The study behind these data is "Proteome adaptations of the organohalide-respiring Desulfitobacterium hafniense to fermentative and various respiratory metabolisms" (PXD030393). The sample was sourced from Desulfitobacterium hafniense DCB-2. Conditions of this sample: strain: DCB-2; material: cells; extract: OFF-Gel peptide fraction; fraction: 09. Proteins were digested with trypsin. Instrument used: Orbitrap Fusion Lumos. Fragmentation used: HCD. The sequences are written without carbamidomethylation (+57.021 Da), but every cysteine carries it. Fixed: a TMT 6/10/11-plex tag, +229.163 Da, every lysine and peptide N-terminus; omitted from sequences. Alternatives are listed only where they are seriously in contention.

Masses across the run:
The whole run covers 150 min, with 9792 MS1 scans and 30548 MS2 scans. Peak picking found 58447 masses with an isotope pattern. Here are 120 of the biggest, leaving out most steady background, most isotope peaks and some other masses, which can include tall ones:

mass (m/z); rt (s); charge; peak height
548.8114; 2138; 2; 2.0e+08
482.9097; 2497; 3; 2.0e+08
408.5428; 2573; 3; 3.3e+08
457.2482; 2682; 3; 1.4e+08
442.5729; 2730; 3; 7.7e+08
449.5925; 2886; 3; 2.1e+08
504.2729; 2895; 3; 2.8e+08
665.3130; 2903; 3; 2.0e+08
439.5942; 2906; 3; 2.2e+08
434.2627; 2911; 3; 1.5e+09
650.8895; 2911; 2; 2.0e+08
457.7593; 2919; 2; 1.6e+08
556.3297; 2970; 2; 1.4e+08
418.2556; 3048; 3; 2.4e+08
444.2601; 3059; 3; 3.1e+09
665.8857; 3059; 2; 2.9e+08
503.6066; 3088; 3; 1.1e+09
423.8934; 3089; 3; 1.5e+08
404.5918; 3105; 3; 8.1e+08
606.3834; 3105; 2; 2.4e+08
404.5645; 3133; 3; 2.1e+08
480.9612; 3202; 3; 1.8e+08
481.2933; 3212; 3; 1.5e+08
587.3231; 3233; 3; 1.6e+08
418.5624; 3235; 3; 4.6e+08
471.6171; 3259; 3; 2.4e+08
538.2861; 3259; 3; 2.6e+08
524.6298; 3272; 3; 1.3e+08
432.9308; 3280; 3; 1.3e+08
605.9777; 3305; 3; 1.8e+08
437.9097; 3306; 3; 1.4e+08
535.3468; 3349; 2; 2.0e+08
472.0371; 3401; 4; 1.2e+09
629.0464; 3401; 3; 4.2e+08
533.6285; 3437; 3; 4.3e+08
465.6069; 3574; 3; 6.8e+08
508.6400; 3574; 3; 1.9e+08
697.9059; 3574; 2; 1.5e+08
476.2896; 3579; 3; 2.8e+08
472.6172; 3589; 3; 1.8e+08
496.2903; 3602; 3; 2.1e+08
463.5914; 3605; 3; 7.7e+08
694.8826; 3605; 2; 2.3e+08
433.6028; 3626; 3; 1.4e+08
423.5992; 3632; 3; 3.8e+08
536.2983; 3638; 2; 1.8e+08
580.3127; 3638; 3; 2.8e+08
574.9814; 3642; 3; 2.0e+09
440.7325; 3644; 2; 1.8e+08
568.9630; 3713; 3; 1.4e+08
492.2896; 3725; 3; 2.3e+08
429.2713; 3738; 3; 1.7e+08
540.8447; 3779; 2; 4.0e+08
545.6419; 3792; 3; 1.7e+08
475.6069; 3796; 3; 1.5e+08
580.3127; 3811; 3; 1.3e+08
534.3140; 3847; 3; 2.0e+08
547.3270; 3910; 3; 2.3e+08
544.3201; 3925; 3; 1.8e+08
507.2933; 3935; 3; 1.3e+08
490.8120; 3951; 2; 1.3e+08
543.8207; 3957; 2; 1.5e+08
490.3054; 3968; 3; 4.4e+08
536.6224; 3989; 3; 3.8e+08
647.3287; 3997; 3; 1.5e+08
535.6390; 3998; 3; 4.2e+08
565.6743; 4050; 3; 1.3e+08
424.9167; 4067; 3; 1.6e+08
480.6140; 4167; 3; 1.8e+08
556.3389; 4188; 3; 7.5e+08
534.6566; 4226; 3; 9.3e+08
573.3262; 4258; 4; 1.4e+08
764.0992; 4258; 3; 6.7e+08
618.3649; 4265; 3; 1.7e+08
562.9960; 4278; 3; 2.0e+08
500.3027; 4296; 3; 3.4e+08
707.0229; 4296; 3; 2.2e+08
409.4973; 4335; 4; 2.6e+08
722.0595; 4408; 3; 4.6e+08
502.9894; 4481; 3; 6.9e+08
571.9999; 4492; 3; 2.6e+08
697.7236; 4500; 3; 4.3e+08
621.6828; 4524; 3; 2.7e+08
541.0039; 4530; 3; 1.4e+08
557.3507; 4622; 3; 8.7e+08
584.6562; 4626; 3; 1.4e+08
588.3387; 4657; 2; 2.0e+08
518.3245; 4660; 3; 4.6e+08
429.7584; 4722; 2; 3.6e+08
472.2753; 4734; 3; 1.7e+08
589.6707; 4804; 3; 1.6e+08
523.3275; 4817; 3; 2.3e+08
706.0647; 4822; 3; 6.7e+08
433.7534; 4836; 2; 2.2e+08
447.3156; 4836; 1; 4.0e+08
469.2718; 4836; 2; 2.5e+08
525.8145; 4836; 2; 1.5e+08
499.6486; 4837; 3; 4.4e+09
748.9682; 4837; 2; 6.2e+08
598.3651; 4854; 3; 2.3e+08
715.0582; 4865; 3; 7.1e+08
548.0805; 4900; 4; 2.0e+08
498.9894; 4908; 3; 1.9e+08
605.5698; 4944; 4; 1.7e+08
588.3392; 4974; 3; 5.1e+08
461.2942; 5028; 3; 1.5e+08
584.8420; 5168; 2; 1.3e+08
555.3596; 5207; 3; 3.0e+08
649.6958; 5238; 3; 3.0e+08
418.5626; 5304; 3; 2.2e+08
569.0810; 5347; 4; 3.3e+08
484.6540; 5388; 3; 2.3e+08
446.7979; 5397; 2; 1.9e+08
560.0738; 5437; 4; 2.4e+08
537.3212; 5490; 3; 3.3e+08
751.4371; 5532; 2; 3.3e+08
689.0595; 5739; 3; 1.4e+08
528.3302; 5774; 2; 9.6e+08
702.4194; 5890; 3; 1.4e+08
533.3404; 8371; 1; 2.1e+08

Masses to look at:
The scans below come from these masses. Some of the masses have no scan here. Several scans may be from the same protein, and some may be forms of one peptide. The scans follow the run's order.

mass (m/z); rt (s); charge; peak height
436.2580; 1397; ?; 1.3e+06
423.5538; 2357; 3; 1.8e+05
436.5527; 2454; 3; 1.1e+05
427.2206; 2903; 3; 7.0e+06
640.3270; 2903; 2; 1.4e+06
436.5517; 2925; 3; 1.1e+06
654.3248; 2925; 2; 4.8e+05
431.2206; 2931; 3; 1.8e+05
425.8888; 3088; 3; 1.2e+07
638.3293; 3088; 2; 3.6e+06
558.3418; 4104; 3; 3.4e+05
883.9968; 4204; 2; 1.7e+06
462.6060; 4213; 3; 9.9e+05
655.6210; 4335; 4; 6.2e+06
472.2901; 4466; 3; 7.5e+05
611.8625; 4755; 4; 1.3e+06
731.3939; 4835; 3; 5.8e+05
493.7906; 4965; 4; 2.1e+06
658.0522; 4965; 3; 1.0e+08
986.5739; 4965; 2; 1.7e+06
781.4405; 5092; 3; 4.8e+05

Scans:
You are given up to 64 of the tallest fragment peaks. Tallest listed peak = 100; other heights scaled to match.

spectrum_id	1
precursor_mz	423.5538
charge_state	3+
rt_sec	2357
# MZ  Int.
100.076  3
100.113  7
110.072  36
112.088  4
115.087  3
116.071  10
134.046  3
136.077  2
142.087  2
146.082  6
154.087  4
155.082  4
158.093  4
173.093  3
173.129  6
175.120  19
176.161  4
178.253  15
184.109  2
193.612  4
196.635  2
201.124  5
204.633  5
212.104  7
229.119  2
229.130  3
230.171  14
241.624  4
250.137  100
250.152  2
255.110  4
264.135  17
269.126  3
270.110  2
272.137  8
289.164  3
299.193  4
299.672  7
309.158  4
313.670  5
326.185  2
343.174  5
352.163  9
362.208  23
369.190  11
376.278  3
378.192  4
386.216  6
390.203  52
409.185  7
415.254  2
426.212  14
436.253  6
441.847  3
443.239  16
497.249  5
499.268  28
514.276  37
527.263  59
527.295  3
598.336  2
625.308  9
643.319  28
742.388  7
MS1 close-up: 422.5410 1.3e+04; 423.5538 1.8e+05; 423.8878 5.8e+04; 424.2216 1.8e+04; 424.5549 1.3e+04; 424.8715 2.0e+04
Candidate peptides:
1. CHVEAGPNR [0.99]
Fragment annotation:
110.072	imm(H)
112.088	imm(R-NH3)
155.082	int(GP)
158.093	y1-NH3
175.120	y1
184.109	int(PN-CO)
193.612	y3^2
201.124	int(VE-CO)
212.104	int(PN)
229.119	int(VE)
230.171	tag ion
264.135	b2^2
269.126	int(GPN)
272.137	y2-NH3
289.164	y2
313.670	b3^2
362.208	a1
369.190	y3-NH3
378.192	b4^2
386.216	y3
390.203	b1
426.212	y4-NH3
443.239	y4
497.249	y5-NH3
499.268	a2
514.276	y5
527.263	b2
598.336	a3
625.308	y6-H2O
643.319	y6
742.388	y7

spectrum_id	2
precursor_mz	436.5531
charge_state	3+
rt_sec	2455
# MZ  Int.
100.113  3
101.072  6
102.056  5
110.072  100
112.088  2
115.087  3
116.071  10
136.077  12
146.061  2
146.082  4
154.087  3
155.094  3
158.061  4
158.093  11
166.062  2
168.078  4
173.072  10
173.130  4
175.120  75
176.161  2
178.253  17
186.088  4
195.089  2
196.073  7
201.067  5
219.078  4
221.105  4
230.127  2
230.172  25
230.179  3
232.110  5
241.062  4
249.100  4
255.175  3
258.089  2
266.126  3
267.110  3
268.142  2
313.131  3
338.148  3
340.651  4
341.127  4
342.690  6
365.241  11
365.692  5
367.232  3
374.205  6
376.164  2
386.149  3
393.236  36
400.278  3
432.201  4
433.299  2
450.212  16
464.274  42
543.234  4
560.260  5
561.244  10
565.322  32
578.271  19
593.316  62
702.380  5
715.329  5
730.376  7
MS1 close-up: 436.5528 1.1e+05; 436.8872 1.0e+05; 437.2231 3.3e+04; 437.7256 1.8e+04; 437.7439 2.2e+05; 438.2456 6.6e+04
Candidate peptides:
1. YAEHQGW[Dioxidation]R [0.90]
Fragment annotation:
101.072	imm(Q)
102.056	imm(E)
110.072	imm(H)
112.088	imm(R-NH3)
136.077	imm(Y)
158.093	y1-NH3
175.120	y1
186.088	int(QG)
230.172	tag ion
249.100	int(EH-H2O)
266.126	int(HQ)
267.110	int(EH)
338.148	int(AEH)
365.241	a1
365.692	b4^2
376.164	y2-NH3
393.236	b1
432.201	y3-H2O
450.212	y3
464.274	b2
560.260	y4-H2O
561.244	y4-NH3
565.322	a3
578.271	y4
593.316	b3
702.380	a4
715.329	y5
730.376	b4

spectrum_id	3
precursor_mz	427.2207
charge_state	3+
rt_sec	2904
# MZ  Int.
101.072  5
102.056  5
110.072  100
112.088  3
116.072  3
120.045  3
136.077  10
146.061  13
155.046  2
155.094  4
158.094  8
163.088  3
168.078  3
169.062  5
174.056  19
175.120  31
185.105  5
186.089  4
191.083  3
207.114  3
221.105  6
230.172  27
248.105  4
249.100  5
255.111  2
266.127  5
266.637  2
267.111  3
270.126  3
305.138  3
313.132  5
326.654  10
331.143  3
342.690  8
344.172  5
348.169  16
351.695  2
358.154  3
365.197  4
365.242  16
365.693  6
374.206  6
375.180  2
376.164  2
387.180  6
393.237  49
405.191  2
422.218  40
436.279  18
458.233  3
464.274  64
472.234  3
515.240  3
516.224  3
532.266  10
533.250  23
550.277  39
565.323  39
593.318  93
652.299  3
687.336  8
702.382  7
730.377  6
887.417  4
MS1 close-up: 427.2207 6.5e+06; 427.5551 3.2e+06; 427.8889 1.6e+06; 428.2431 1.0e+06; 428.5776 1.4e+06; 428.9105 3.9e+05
Against scan 2, the neutral mass is about 28.00 Da lighter. Recurring here: scan 2's b1, b2, b3, b4, b4^2 and y1. Shifted by that mass: scan 2's y3 to 422.218, y4 to 550.277, y5 to 687.336.
Candidate peptides:
1. YAEHQGW[Trp->Kynurenin]R [0.90]
Fragment annotation:
101.072	imm(Q)
102.056	imm(E)
110.072	imm(H)
112.088	imm(R-NH3)
136.077	imm(Y)
158.094	y1-NH3
175.120	y1
186.089	int(QG)
230.172	tag ion
248.105	int(GW[Trp->Kynurenin])
249.100	int(EH-H2O)
266.127	int(HQ)
267.111	int(EH)
344.172	y5^2
348.169	y2-NH3
365.197	y2
365.242	a1
365.693	b4^2
376.164	int(QGW[Trp->Kynurenin])
393.237	b1
405.191	y3-NH3
422.218	y3
436.279	a2
458.233	b6^2
464.274	b2
532.266	y4-H2O
533.250	y4-NH3
550.277	y4
565.323	a3
593.318	b3
687.336	y5
702.382	a4
730.377	b4
887.417	y7

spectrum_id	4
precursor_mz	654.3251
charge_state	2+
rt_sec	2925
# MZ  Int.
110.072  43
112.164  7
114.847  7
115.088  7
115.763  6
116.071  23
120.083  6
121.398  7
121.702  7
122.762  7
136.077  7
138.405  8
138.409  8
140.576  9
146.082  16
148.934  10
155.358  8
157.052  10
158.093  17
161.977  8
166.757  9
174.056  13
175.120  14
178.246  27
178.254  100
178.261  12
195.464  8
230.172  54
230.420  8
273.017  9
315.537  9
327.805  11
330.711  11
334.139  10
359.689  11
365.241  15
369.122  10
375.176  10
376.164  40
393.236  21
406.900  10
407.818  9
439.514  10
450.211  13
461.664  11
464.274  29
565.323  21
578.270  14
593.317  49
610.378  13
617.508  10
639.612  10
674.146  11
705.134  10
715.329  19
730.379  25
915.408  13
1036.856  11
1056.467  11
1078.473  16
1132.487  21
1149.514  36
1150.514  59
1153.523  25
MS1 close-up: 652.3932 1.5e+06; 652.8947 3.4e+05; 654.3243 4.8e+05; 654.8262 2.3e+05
The same neutral mass as scan 2, in a different charge state, but 8 min later. Shared peaks include that scan's b1, b2, b3, b4, y1, y3, y4 and y5.
Candidate peptides:
1. YAEHQGW[Dioxidation]R [0.90]
Fragment annotation:
110.072	imm(H)
136.077	imm(Y)
158.093	y1-NH3
175.120	y1
230.172	tag ion
365.241	a1
376.164	y2-NH3
393.236	b1
450.211	y3
464.274	b2
565.323	a3
578.270	y4
593.317	b3
715.329	y5
730.379	b4
915.408	y7

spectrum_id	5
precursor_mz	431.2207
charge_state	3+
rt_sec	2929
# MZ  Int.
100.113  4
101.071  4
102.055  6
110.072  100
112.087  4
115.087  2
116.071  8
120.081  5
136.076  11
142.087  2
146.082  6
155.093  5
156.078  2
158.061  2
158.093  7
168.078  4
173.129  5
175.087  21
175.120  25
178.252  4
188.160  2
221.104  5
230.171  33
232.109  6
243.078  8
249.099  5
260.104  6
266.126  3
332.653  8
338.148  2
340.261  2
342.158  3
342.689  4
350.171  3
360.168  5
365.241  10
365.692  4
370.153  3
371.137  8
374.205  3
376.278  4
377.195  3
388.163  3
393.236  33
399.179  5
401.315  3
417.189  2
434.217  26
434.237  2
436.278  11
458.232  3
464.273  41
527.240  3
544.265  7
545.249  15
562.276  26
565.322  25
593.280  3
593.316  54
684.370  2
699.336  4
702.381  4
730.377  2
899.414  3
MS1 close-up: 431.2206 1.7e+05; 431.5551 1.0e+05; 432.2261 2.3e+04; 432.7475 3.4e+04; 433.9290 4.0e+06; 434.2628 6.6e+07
Relative to scan 3, this peptide measures about 12.00 Da heavier. Recurring here: scan 3's b1, b2, b3, b4, b4^2, b6^2 and y1. Moved by the same mass, divided by the ion's charge: that scan's y2 to 377.195, y3 to 434.217, y4 to 562.276, y5 to 699.336, y5^2 to 350.171.
Candidate peptides:
1. YAEHQGW[Oxidation]R [0.90]
Fragment annotation:
101.071	imm(Q)
102.055	imm(E)
110.072	imm(H)
112.087	imm(R-NH3)
136.076	imm(Y)
158.093	y1-NH3
175.120	y1
230.171	tag ion
232.109	int(GW[Oxidation]-CO)
260.104	int(GW[Oxidation])
266.126	int(HQ)
338.148	int(AEH)
350.171	y5^2
360.168	y2-NH3
365.241	a1
365.692	b4^2
377.195	y2
388.163	int(QGW[Oxidation])
393.236	b1
417.189	y3-NH3
434.217	y3
436.278	a2
458.232	b6^2
464.273	b2
544.265	y4-H2O
545.249	y4-NH3
562.276	y4
565.322	a3
593.316	b3
699.336	y5
702.381	a4
730.377	b4
899.414	y7

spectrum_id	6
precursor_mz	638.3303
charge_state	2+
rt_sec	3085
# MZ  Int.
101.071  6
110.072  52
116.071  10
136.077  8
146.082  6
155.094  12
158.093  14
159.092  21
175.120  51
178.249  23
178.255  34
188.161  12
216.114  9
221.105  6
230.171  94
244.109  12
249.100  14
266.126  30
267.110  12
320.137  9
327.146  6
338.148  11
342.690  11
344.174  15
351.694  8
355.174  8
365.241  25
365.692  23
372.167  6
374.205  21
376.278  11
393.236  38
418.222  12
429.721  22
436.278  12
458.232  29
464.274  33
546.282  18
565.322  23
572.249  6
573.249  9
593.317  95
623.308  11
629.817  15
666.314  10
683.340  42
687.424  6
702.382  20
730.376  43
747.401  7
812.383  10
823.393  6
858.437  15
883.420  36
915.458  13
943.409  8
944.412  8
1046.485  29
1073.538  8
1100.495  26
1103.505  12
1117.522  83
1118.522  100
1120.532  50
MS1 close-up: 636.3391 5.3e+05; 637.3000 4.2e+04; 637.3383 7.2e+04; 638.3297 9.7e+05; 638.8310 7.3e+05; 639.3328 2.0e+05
Relative to scan 3, the neutral mass is about 3.99 Da lighter. Shared peaks include scan 3's b1, b2, b3, b4, b4^2, b6^2 and y1. Shifted by that mass: scan 3's y3 to 418.222, y4 to 546.282, y5 to 683.340, y7 to 883.420.
Candidate peptides:
1. YAEHQGWR [0.99]
Fragment annotation:
101.071	imm(Q)
110.072	imm(H)
136.077	imm(Y)
158.093	y1-NH3
159.092	imm(W)
175.120	y1
216.114	int(GW-CO)
230.171	tag ion
244.109	int(GW)
249.100	int(EH-H2O)
266.126	int(HQ)
267.110	int(EH)
320.137	int(AEH-H2O)
338.148	int(AEH)
344.174	y2-NH3
365.241	a1
365.692	b4^2
372.167	int(QGW)
393.236	b1
418.222	y3
429.721	b5^2
436.278	a2
458.232	b6^2
464.274	b2
546.282	y4
565.322	a3
593.317	b3
629.817	p-NH3^2
666.314	y5-NH3
683.340	y5
702.382	a4
730.376	b4
812.383	y6
858.437	b5
883.420	y7
915.458	b6

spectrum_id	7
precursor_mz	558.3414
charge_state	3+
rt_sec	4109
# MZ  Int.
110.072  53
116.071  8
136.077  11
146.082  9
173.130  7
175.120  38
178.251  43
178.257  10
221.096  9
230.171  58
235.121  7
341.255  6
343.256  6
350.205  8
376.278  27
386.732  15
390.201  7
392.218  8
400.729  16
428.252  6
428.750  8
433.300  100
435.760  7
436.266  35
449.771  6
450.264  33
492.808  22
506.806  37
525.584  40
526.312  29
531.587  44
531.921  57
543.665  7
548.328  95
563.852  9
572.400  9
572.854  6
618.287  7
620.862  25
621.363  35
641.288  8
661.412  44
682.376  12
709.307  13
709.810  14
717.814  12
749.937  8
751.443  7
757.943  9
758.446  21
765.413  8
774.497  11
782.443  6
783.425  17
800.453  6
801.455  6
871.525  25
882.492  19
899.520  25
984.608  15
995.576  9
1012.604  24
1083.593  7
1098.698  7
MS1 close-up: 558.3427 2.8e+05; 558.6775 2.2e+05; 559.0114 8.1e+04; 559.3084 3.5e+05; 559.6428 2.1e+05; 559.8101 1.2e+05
Candidate peptides:
1. SRPETVIIN[Deamidated]GK [0.99]
Fragment annotation:
230.171	tag ion
350.205	b4^2
376.278	y1
392.218	b5-NH3^2
400.729	b5^2
433.300	y2
450.264	b6^2
506.806	b7^2
548.328	y3
620.862	b9^2
621.363	b9^2+i
661.412	y4
682.376	b4-NH3
774.497	y5
782.443	b5-H2O
783.425	b5-NH3
800.453	b5
801.455	b5+i
871.525	a6
882.492	b6-NH3
899.520	b6
984.608	a7
995.576	b7-NH3
1012.604	b7

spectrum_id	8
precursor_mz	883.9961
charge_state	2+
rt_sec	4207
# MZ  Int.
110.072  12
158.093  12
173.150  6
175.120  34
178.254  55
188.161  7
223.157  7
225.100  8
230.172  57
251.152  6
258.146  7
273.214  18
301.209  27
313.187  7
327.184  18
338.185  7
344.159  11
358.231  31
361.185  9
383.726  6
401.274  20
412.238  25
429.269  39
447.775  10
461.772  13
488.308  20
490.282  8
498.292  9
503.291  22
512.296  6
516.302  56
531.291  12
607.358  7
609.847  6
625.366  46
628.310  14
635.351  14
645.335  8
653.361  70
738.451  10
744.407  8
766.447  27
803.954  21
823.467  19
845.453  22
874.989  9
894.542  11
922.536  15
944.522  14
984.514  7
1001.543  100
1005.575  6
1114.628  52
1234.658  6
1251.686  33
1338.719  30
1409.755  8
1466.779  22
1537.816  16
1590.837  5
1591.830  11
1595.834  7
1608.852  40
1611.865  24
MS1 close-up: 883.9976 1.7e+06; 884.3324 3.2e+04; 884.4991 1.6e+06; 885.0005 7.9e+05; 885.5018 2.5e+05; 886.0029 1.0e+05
Candidate peptides:
1. AGASHIGVTVNGLGER [0.99]
Fragment annotation:
110.072	imm(H)
158.093	y1-NH3
175.120	y1
223.157	int(HI-CO)
225.100	int(SH)
230.172	tag ion
251.152	int(HI)
258.146	int(GVT)
273.214	a1
301.209	b1
338.185	int(SHI)
344.159	y3-NH3
358.231	b2
361.185	y3
401.274	a3
429.269	b3
461.772	b8^2
488.308	a4
498.292	b4-H2O
503.291	b9-H2O^2
512.296	b9^2
516.302	b4
531.291	y5
609.847	b11-H2O^2
625.366	a5
628.310	y6-NH3
635.351	b5-H2O
645.335	y6
653.361	b5
738.451	a6
744.407	y7
766.447	b6
823.467	b7
845.453	y8
874.989	p-H2O^2
894.542	a8
922.536	b8
944.522	y9
984.514	y10-NH3
1001.543	y10
1005.575	b9-H2O
1114.628	y11
1234.658	y12-NH3
1251.686	y12
1338.719	y13
1409.755	y14
1466.779	y15

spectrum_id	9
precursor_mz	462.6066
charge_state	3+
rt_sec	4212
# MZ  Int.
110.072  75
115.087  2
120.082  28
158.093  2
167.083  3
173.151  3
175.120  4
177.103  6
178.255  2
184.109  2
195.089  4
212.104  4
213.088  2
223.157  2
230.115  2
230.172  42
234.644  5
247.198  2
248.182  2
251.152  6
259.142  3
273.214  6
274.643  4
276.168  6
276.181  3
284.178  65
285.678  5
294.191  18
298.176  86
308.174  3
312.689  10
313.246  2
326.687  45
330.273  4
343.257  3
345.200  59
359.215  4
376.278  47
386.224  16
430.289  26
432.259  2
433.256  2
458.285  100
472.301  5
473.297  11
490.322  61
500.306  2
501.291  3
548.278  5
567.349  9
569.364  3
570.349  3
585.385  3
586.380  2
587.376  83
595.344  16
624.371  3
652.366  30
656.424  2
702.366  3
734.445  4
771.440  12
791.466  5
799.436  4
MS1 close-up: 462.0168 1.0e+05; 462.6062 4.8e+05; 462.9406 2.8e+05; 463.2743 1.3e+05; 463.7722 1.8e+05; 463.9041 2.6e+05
Candidate peptides:
1. DLHGFPNK [0.99]
Fragment annotation:
110.072	imm(H)
120.082	imm(F)
184.109	int(PN-CO)
195.089	int(HG)
212.104	int(PN)
223.157	int(LH-CO)
230.172	tag ion
251.152	int(LH)
285.678	y3-NH3^2
294.191	y3^2
298.176	b3^2
308.174	int(LHG)
326.687	b4^2
345.200	b1
359.215	y4-NH3^2
376.278	y1
430.289	a2
458.285	b2
473.297	y2-NH3
490.322	y2
567.349	a3
569.364	y3-H2O
570.349	y3-NH3
587.376	y3
595.344	b3
624.371	a4
652.366	b4
734.445	y4
771.440	a5
791.466	y5
799.436	b5

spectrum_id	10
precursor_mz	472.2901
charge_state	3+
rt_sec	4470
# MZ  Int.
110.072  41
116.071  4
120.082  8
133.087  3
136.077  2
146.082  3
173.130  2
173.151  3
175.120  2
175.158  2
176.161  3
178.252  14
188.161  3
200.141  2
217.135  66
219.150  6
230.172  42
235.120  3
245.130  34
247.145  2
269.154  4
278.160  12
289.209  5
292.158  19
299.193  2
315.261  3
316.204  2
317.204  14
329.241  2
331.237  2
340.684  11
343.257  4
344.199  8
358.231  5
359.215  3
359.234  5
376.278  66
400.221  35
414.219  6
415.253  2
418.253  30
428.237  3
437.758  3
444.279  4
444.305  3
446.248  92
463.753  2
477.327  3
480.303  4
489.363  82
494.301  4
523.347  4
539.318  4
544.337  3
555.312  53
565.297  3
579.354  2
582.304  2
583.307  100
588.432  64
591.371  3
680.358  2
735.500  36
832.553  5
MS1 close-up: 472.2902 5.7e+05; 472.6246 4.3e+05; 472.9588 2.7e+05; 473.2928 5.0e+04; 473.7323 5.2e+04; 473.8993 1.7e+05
Candidate peptides:
1. SEHPFVLK [0.99]
Fragment annotation:
110.072	imm(H)
120.082	imm(F)
217.135	int(PF-CO)
219.150	int(FV-CO)
230.172	tag ion
235.120	int(HP)
245.130	int(PF)
247.145	int(FV)
289.209	a1
292.158	b3^2
317.204	b1
340.684	b4^2
344.199	int(PFV)
376.278	y1
414.219	b5^2
418.253	a2
428.237	b2-H2O
446.248	b2
463.753	b6^2
489.363	y2
555.312	a3
565.297	b3-H2O
583.307	b3
588.432	y3
680.358	b4
735.500	y4
832.553	y5

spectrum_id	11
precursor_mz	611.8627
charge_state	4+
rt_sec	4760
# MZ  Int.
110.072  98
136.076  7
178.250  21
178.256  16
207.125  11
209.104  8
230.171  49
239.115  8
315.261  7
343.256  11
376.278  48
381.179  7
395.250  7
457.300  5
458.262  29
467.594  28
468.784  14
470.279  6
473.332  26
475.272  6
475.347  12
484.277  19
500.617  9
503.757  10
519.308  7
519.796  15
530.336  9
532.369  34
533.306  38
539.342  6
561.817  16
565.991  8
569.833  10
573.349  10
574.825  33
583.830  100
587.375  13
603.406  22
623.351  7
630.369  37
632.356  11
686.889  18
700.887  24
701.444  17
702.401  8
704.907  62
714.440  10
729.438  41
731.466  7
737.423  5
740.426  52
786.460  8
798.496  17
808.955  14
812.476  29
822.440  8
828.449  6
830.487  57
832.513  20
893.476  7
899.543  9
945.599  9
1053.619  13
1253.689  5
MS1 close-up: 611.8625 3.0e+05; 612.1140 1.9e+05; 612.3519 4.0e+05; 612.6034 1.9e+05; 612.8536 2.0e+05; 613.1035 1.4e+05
Candidate peptides:
1. DKSFETPHVLTQAGVK [0.99]
Fragment annotation:
110.072	imm(H)
230.171	tag ion
376.278	y1
395.250	b3^2
467.594	b8^3
468.784	b4^2
475.347	y2
500.617	b9^3
532.369	y3
533.306	b5^2
574.825	b6-H2O^2
583.830	b6^2
603.406	y4
623.351	b7-H2O^2
632.356	b7^2
700.887	b8^2
714.440	y5-NH3
731.466	y5
832.513	y6
945.599	y7

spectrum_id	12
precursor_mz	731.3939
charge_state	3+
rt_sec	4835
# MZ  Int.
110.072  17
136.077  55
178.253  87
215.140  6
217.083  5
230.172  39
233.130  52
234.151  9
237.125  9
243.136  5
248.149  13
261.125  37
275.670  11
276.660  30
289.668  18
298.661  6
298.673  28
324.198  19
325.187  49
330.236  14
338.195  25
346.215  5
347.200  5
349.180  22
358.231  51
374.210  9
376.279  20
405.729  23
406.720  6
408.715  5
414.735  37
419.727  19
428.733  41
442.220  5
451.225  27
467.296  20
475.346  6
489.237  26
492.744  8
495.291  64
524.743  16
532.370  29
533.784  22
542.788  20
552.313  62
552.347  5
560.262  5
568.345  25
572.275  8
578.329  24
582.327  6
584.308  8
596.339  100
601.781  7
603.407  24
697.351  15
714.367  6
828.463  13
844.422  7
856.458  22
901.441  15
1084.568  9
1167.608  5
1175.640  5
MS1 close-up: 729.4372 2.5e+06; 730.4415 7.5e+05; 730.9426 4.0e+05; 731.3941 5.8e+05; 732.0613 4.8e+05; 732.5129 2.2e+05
Candidate peptides:
1. THNDFGM[Oxidation]ATANALAGVK [0.99]
Fragment annotation:
110.072	imm(H)
230.172	tag ion
349.180	b4^2
376.279	y1
442.220	b6-H2O^2
451.225	b6^2
475.346	y2
524.743	b7^2
532.370	y3
560.262	b8^2
582.327	b3
601.781	b9-H2O^2
603.407	y4
697.351	b4
844.422	b5
901.441	b6

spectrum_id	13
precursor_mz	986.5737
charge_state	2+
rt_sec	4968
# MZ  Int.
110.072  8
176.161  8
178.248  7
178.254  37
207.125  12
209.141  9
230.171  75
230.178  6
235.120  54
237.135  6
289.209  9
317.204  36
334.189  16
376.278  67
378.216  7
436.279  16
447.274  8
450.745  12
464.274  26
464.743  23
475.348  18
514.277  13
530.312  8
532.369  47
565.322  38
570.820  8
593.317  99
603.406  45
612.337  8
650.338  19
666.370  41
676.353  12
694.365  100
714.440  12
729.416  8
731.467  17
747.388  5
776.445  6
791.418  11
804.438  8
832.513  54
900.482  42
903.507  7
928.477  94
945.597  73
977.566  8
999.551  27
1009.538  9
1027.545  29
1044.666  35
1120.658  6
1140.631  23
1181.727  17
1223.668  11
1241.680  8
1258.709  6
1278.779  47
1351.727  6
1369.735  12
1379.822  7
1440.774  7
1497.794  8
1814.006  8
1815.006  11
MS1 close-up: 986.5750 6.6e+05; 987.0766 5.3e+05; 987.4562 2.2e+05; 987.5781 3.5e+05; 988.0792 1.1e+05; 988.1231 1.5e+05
Compared with scan 11, this peptide measures about 472.29 Da lighter. Recurring here: scan 11's y1, y2, y3, y4, y5, y6 and y7.
Candidate peptides:
1. SFETPHVLTQAGVK [0.99]
Fragment annotation:
110.072	imm(H)
207.125	int(PH-CO)
209.141	int(HV-CO)
230.171	tag ion
235.120	int(PH)
237.135	int(HV)
289.209	a1
317.204	b1
334.189	int(PHV)
376.278	y1
436.279	a2
447.274	int(PHVL)
464.274	b2
475.348	y2
514.277	b7^2
532.369	y3
565.322	a3
570.820	b8^2
593.317	b3
603.406	y4
612.337	b9-H2O^2
666.370	a4
676.353	b4-H2O
694.365	b4
714.440	y5-NH3
731.467	y5
791.418	b5
832.513	y6
900.482	a6
928.477	b6
945.597	y7
977.566	p-H2O^2
999.551	a7
1009.538	b7-H2O
1027.545	b7
1044.666	y8
1140.631	b8
1181.727	y9
1223.668	b9-H2O
1241.680	b9
1278.779	y10
1351.727	b10-H2O
1369.735	b10
1379.822	y11
1440.774	b11
1497.794	b12

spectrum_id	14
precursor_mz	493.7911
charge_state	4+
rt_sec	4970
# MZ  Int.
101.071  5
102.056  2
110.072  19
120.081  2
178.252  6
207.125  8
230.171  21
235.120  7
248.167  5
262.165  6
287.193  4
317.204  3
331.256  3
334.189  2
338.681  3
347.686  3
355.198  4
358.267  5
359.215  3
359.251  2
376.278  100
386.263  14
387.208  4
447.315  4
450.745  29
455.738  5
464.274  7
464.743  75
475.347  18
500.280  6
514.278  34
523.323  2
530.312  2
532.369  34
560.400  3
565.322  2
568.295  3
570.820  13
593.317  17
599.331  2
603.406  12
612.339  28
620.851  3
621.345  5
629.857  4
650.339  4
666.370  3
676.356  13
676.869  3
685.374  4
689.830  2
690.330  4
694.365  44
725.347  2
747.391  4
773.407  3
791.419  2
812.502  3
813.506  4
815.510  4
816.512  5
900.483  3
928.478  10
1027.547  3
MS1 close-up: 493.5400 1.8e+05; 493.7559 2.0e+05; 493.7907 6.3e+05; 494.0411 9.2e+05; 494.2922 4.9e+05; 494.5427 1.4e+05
Same neutral mass as scan 13, at another charge and at about the same time. Shared peaks include that scan's b6, b7, b7^2, b8^2, y1, y2, y3 and y4.
Candidate peptides:
1. SFETPHVLTQAGVK [0.99]
Fragment annotation:
101.071	imm(Q)
102.056	imm(E)
110.072	imm(H)
120.081	imm(F)
207.125	int(PH-CO)
230.171	tag ion
235.120	int(PH)
317.204	b1
334.189	int(PHV)
358.267	y1-H2O
359.251	y1-NH3
376.278	y1
455.738	b6-H2O^2
464.274	b2
464.743	b6^2
475.347	y2
514.278	b7^2
532.369	y3
565.322	a3
570.820	b8^2
593.317	b3
603.406	y4
612.339	b9-H2O^2
621.345	b9^2
666.370	a4
676.356	b4-H2O
685.374	b10^2
694.365	b4
773.407	b5-H2O
791.419	b5
900.483	a6
928.478	b6
1027.547	b7

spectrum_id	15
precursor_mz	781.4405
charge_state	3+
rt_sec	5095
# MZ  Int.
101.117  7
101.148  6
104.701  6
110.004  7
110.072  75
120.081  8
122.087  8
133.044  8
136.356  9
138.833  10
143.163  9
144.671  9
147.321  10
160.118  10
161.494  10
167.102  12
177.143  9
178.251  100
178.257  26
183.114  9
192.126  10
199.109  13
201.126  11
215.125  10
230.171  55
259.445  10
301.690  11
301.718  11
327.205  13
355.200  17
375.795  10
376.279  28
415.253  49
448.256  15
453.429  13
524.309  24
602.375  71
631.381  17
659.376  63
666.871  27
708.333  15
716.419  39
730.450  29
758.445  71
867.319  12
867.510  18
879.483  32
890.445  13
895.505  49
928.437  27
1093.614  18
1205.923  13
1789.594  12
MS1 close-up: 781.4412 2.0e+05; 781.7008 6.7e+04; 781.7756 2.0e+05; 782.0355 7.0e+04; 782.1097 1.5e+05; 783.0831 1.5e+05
Candidate peptides:
1. GQPFVHPTGVTIYNPEK [0.99]
Fragment annotation:
110.072	imm(H)
120.081	imm(F)
183.114	int(VT-H2O)
199.109	int(PT)
201.126	int(VT)
230.171	tag ion
301.690	y3^2
355.200	int(PTGV)
376.279	y1
415.253	b2
448.256	b6^2
602.375	y3
631.381	a4
659.376	b4
666.871	b11-H2O^2
716.419	y4
730.450	a5
758.445	b5
867.510	a6
879.483	y5
895.505	b6
1093.614	b8

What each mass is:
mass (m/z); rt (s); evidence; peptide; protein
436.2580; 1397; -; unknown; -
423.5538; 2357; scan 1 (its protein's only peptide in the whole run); CHVEAGPNR; Radical SAM domain protein (B8FS89) (rests on one peptide)
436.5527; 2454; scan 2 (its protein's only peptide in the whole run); YAEHQGW[Dioxidation]R; prfA (rests on one peptide)
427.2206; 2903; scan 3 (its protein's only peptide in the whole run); YAEHQGW[Trp->Kynurenin]R; prfA (rests on one peptide)
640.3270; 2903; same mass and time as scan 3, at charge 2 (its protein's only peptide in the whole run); YAEHQGW[Trp->Kynurenin]R; prfA (rests on one peptide)
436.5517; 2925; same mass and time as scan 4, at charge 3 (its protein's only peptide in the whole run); YAEHQGW[Dioxidation]R; prfA (rests on one peptide)
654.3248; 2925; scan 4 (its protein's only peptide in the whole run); YAEHQGW[Dioxidation]R; prfA (rests on one peptide)
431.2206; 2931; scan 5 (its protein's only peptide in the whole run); YAEHQGW[Oxidation]R; prfA (rests on one peptide)
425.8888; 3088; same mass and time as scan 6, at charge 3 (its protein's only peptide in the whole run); YAEHQGWR; prfA (rests on one peptide)
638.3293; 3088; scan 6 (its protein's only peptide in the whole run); YAEHQGWR; prfA (rests on one peptide)
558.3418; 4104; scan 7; SRPETVIIN[Deamidated]GK; Amidohydrolase (B8G2C7)
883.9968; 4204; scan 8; AGASHIGVTVNGLGER; Homocitrate synthase (B8FP49)
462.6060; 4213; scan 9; DLHGFPNK; Thioredoxin (B8FPV8)
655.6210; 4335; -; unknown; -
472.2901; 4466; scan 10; SEHPFVLK; Amidohydrolase (B8G2C7)
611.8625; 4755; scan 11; DKSFETPHVLTQAGVK; Amidohydrolase (B8G2C7)
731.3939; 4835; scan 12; THNDFGM[Oxidation]ATANALAGVK; Homocitrate synthase (B8FP49)
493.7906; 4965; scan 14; SFETPHVLTQAGVK; Amidohydrolase (B8G2C7)
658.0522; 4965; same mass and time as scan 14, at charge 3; SFETPHVLTQAGVK; Amidohydrolase (B8G2C7)
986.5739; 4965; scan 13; SFETPHVLTQAGVK; Amidohydrolase (B8G2C7)
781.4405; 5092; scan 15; GQPFVHPTGVTIYNPEK; Thioredoxin (B8FPV8)

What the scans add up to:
- Scans 7, 10, 11, 13 and 14: 4 peptides of Amidohydrolase (Dhaf_1389, B8G2C7). These scans cover residues 287-302 and 367-385 of its 389 residues.
- Scans 8 and 12: 2 peptides of Homocitrate synthase (Dhaf_1522, B8FP49). These scans cover residues 196-228 of its 387 residues.
- Scans 9 and 15: 2 peptides of Thioredoxin (Dhaf_1726, B8FPV8). These scans cover residues 2-18 and 48-55 of its 494 residues.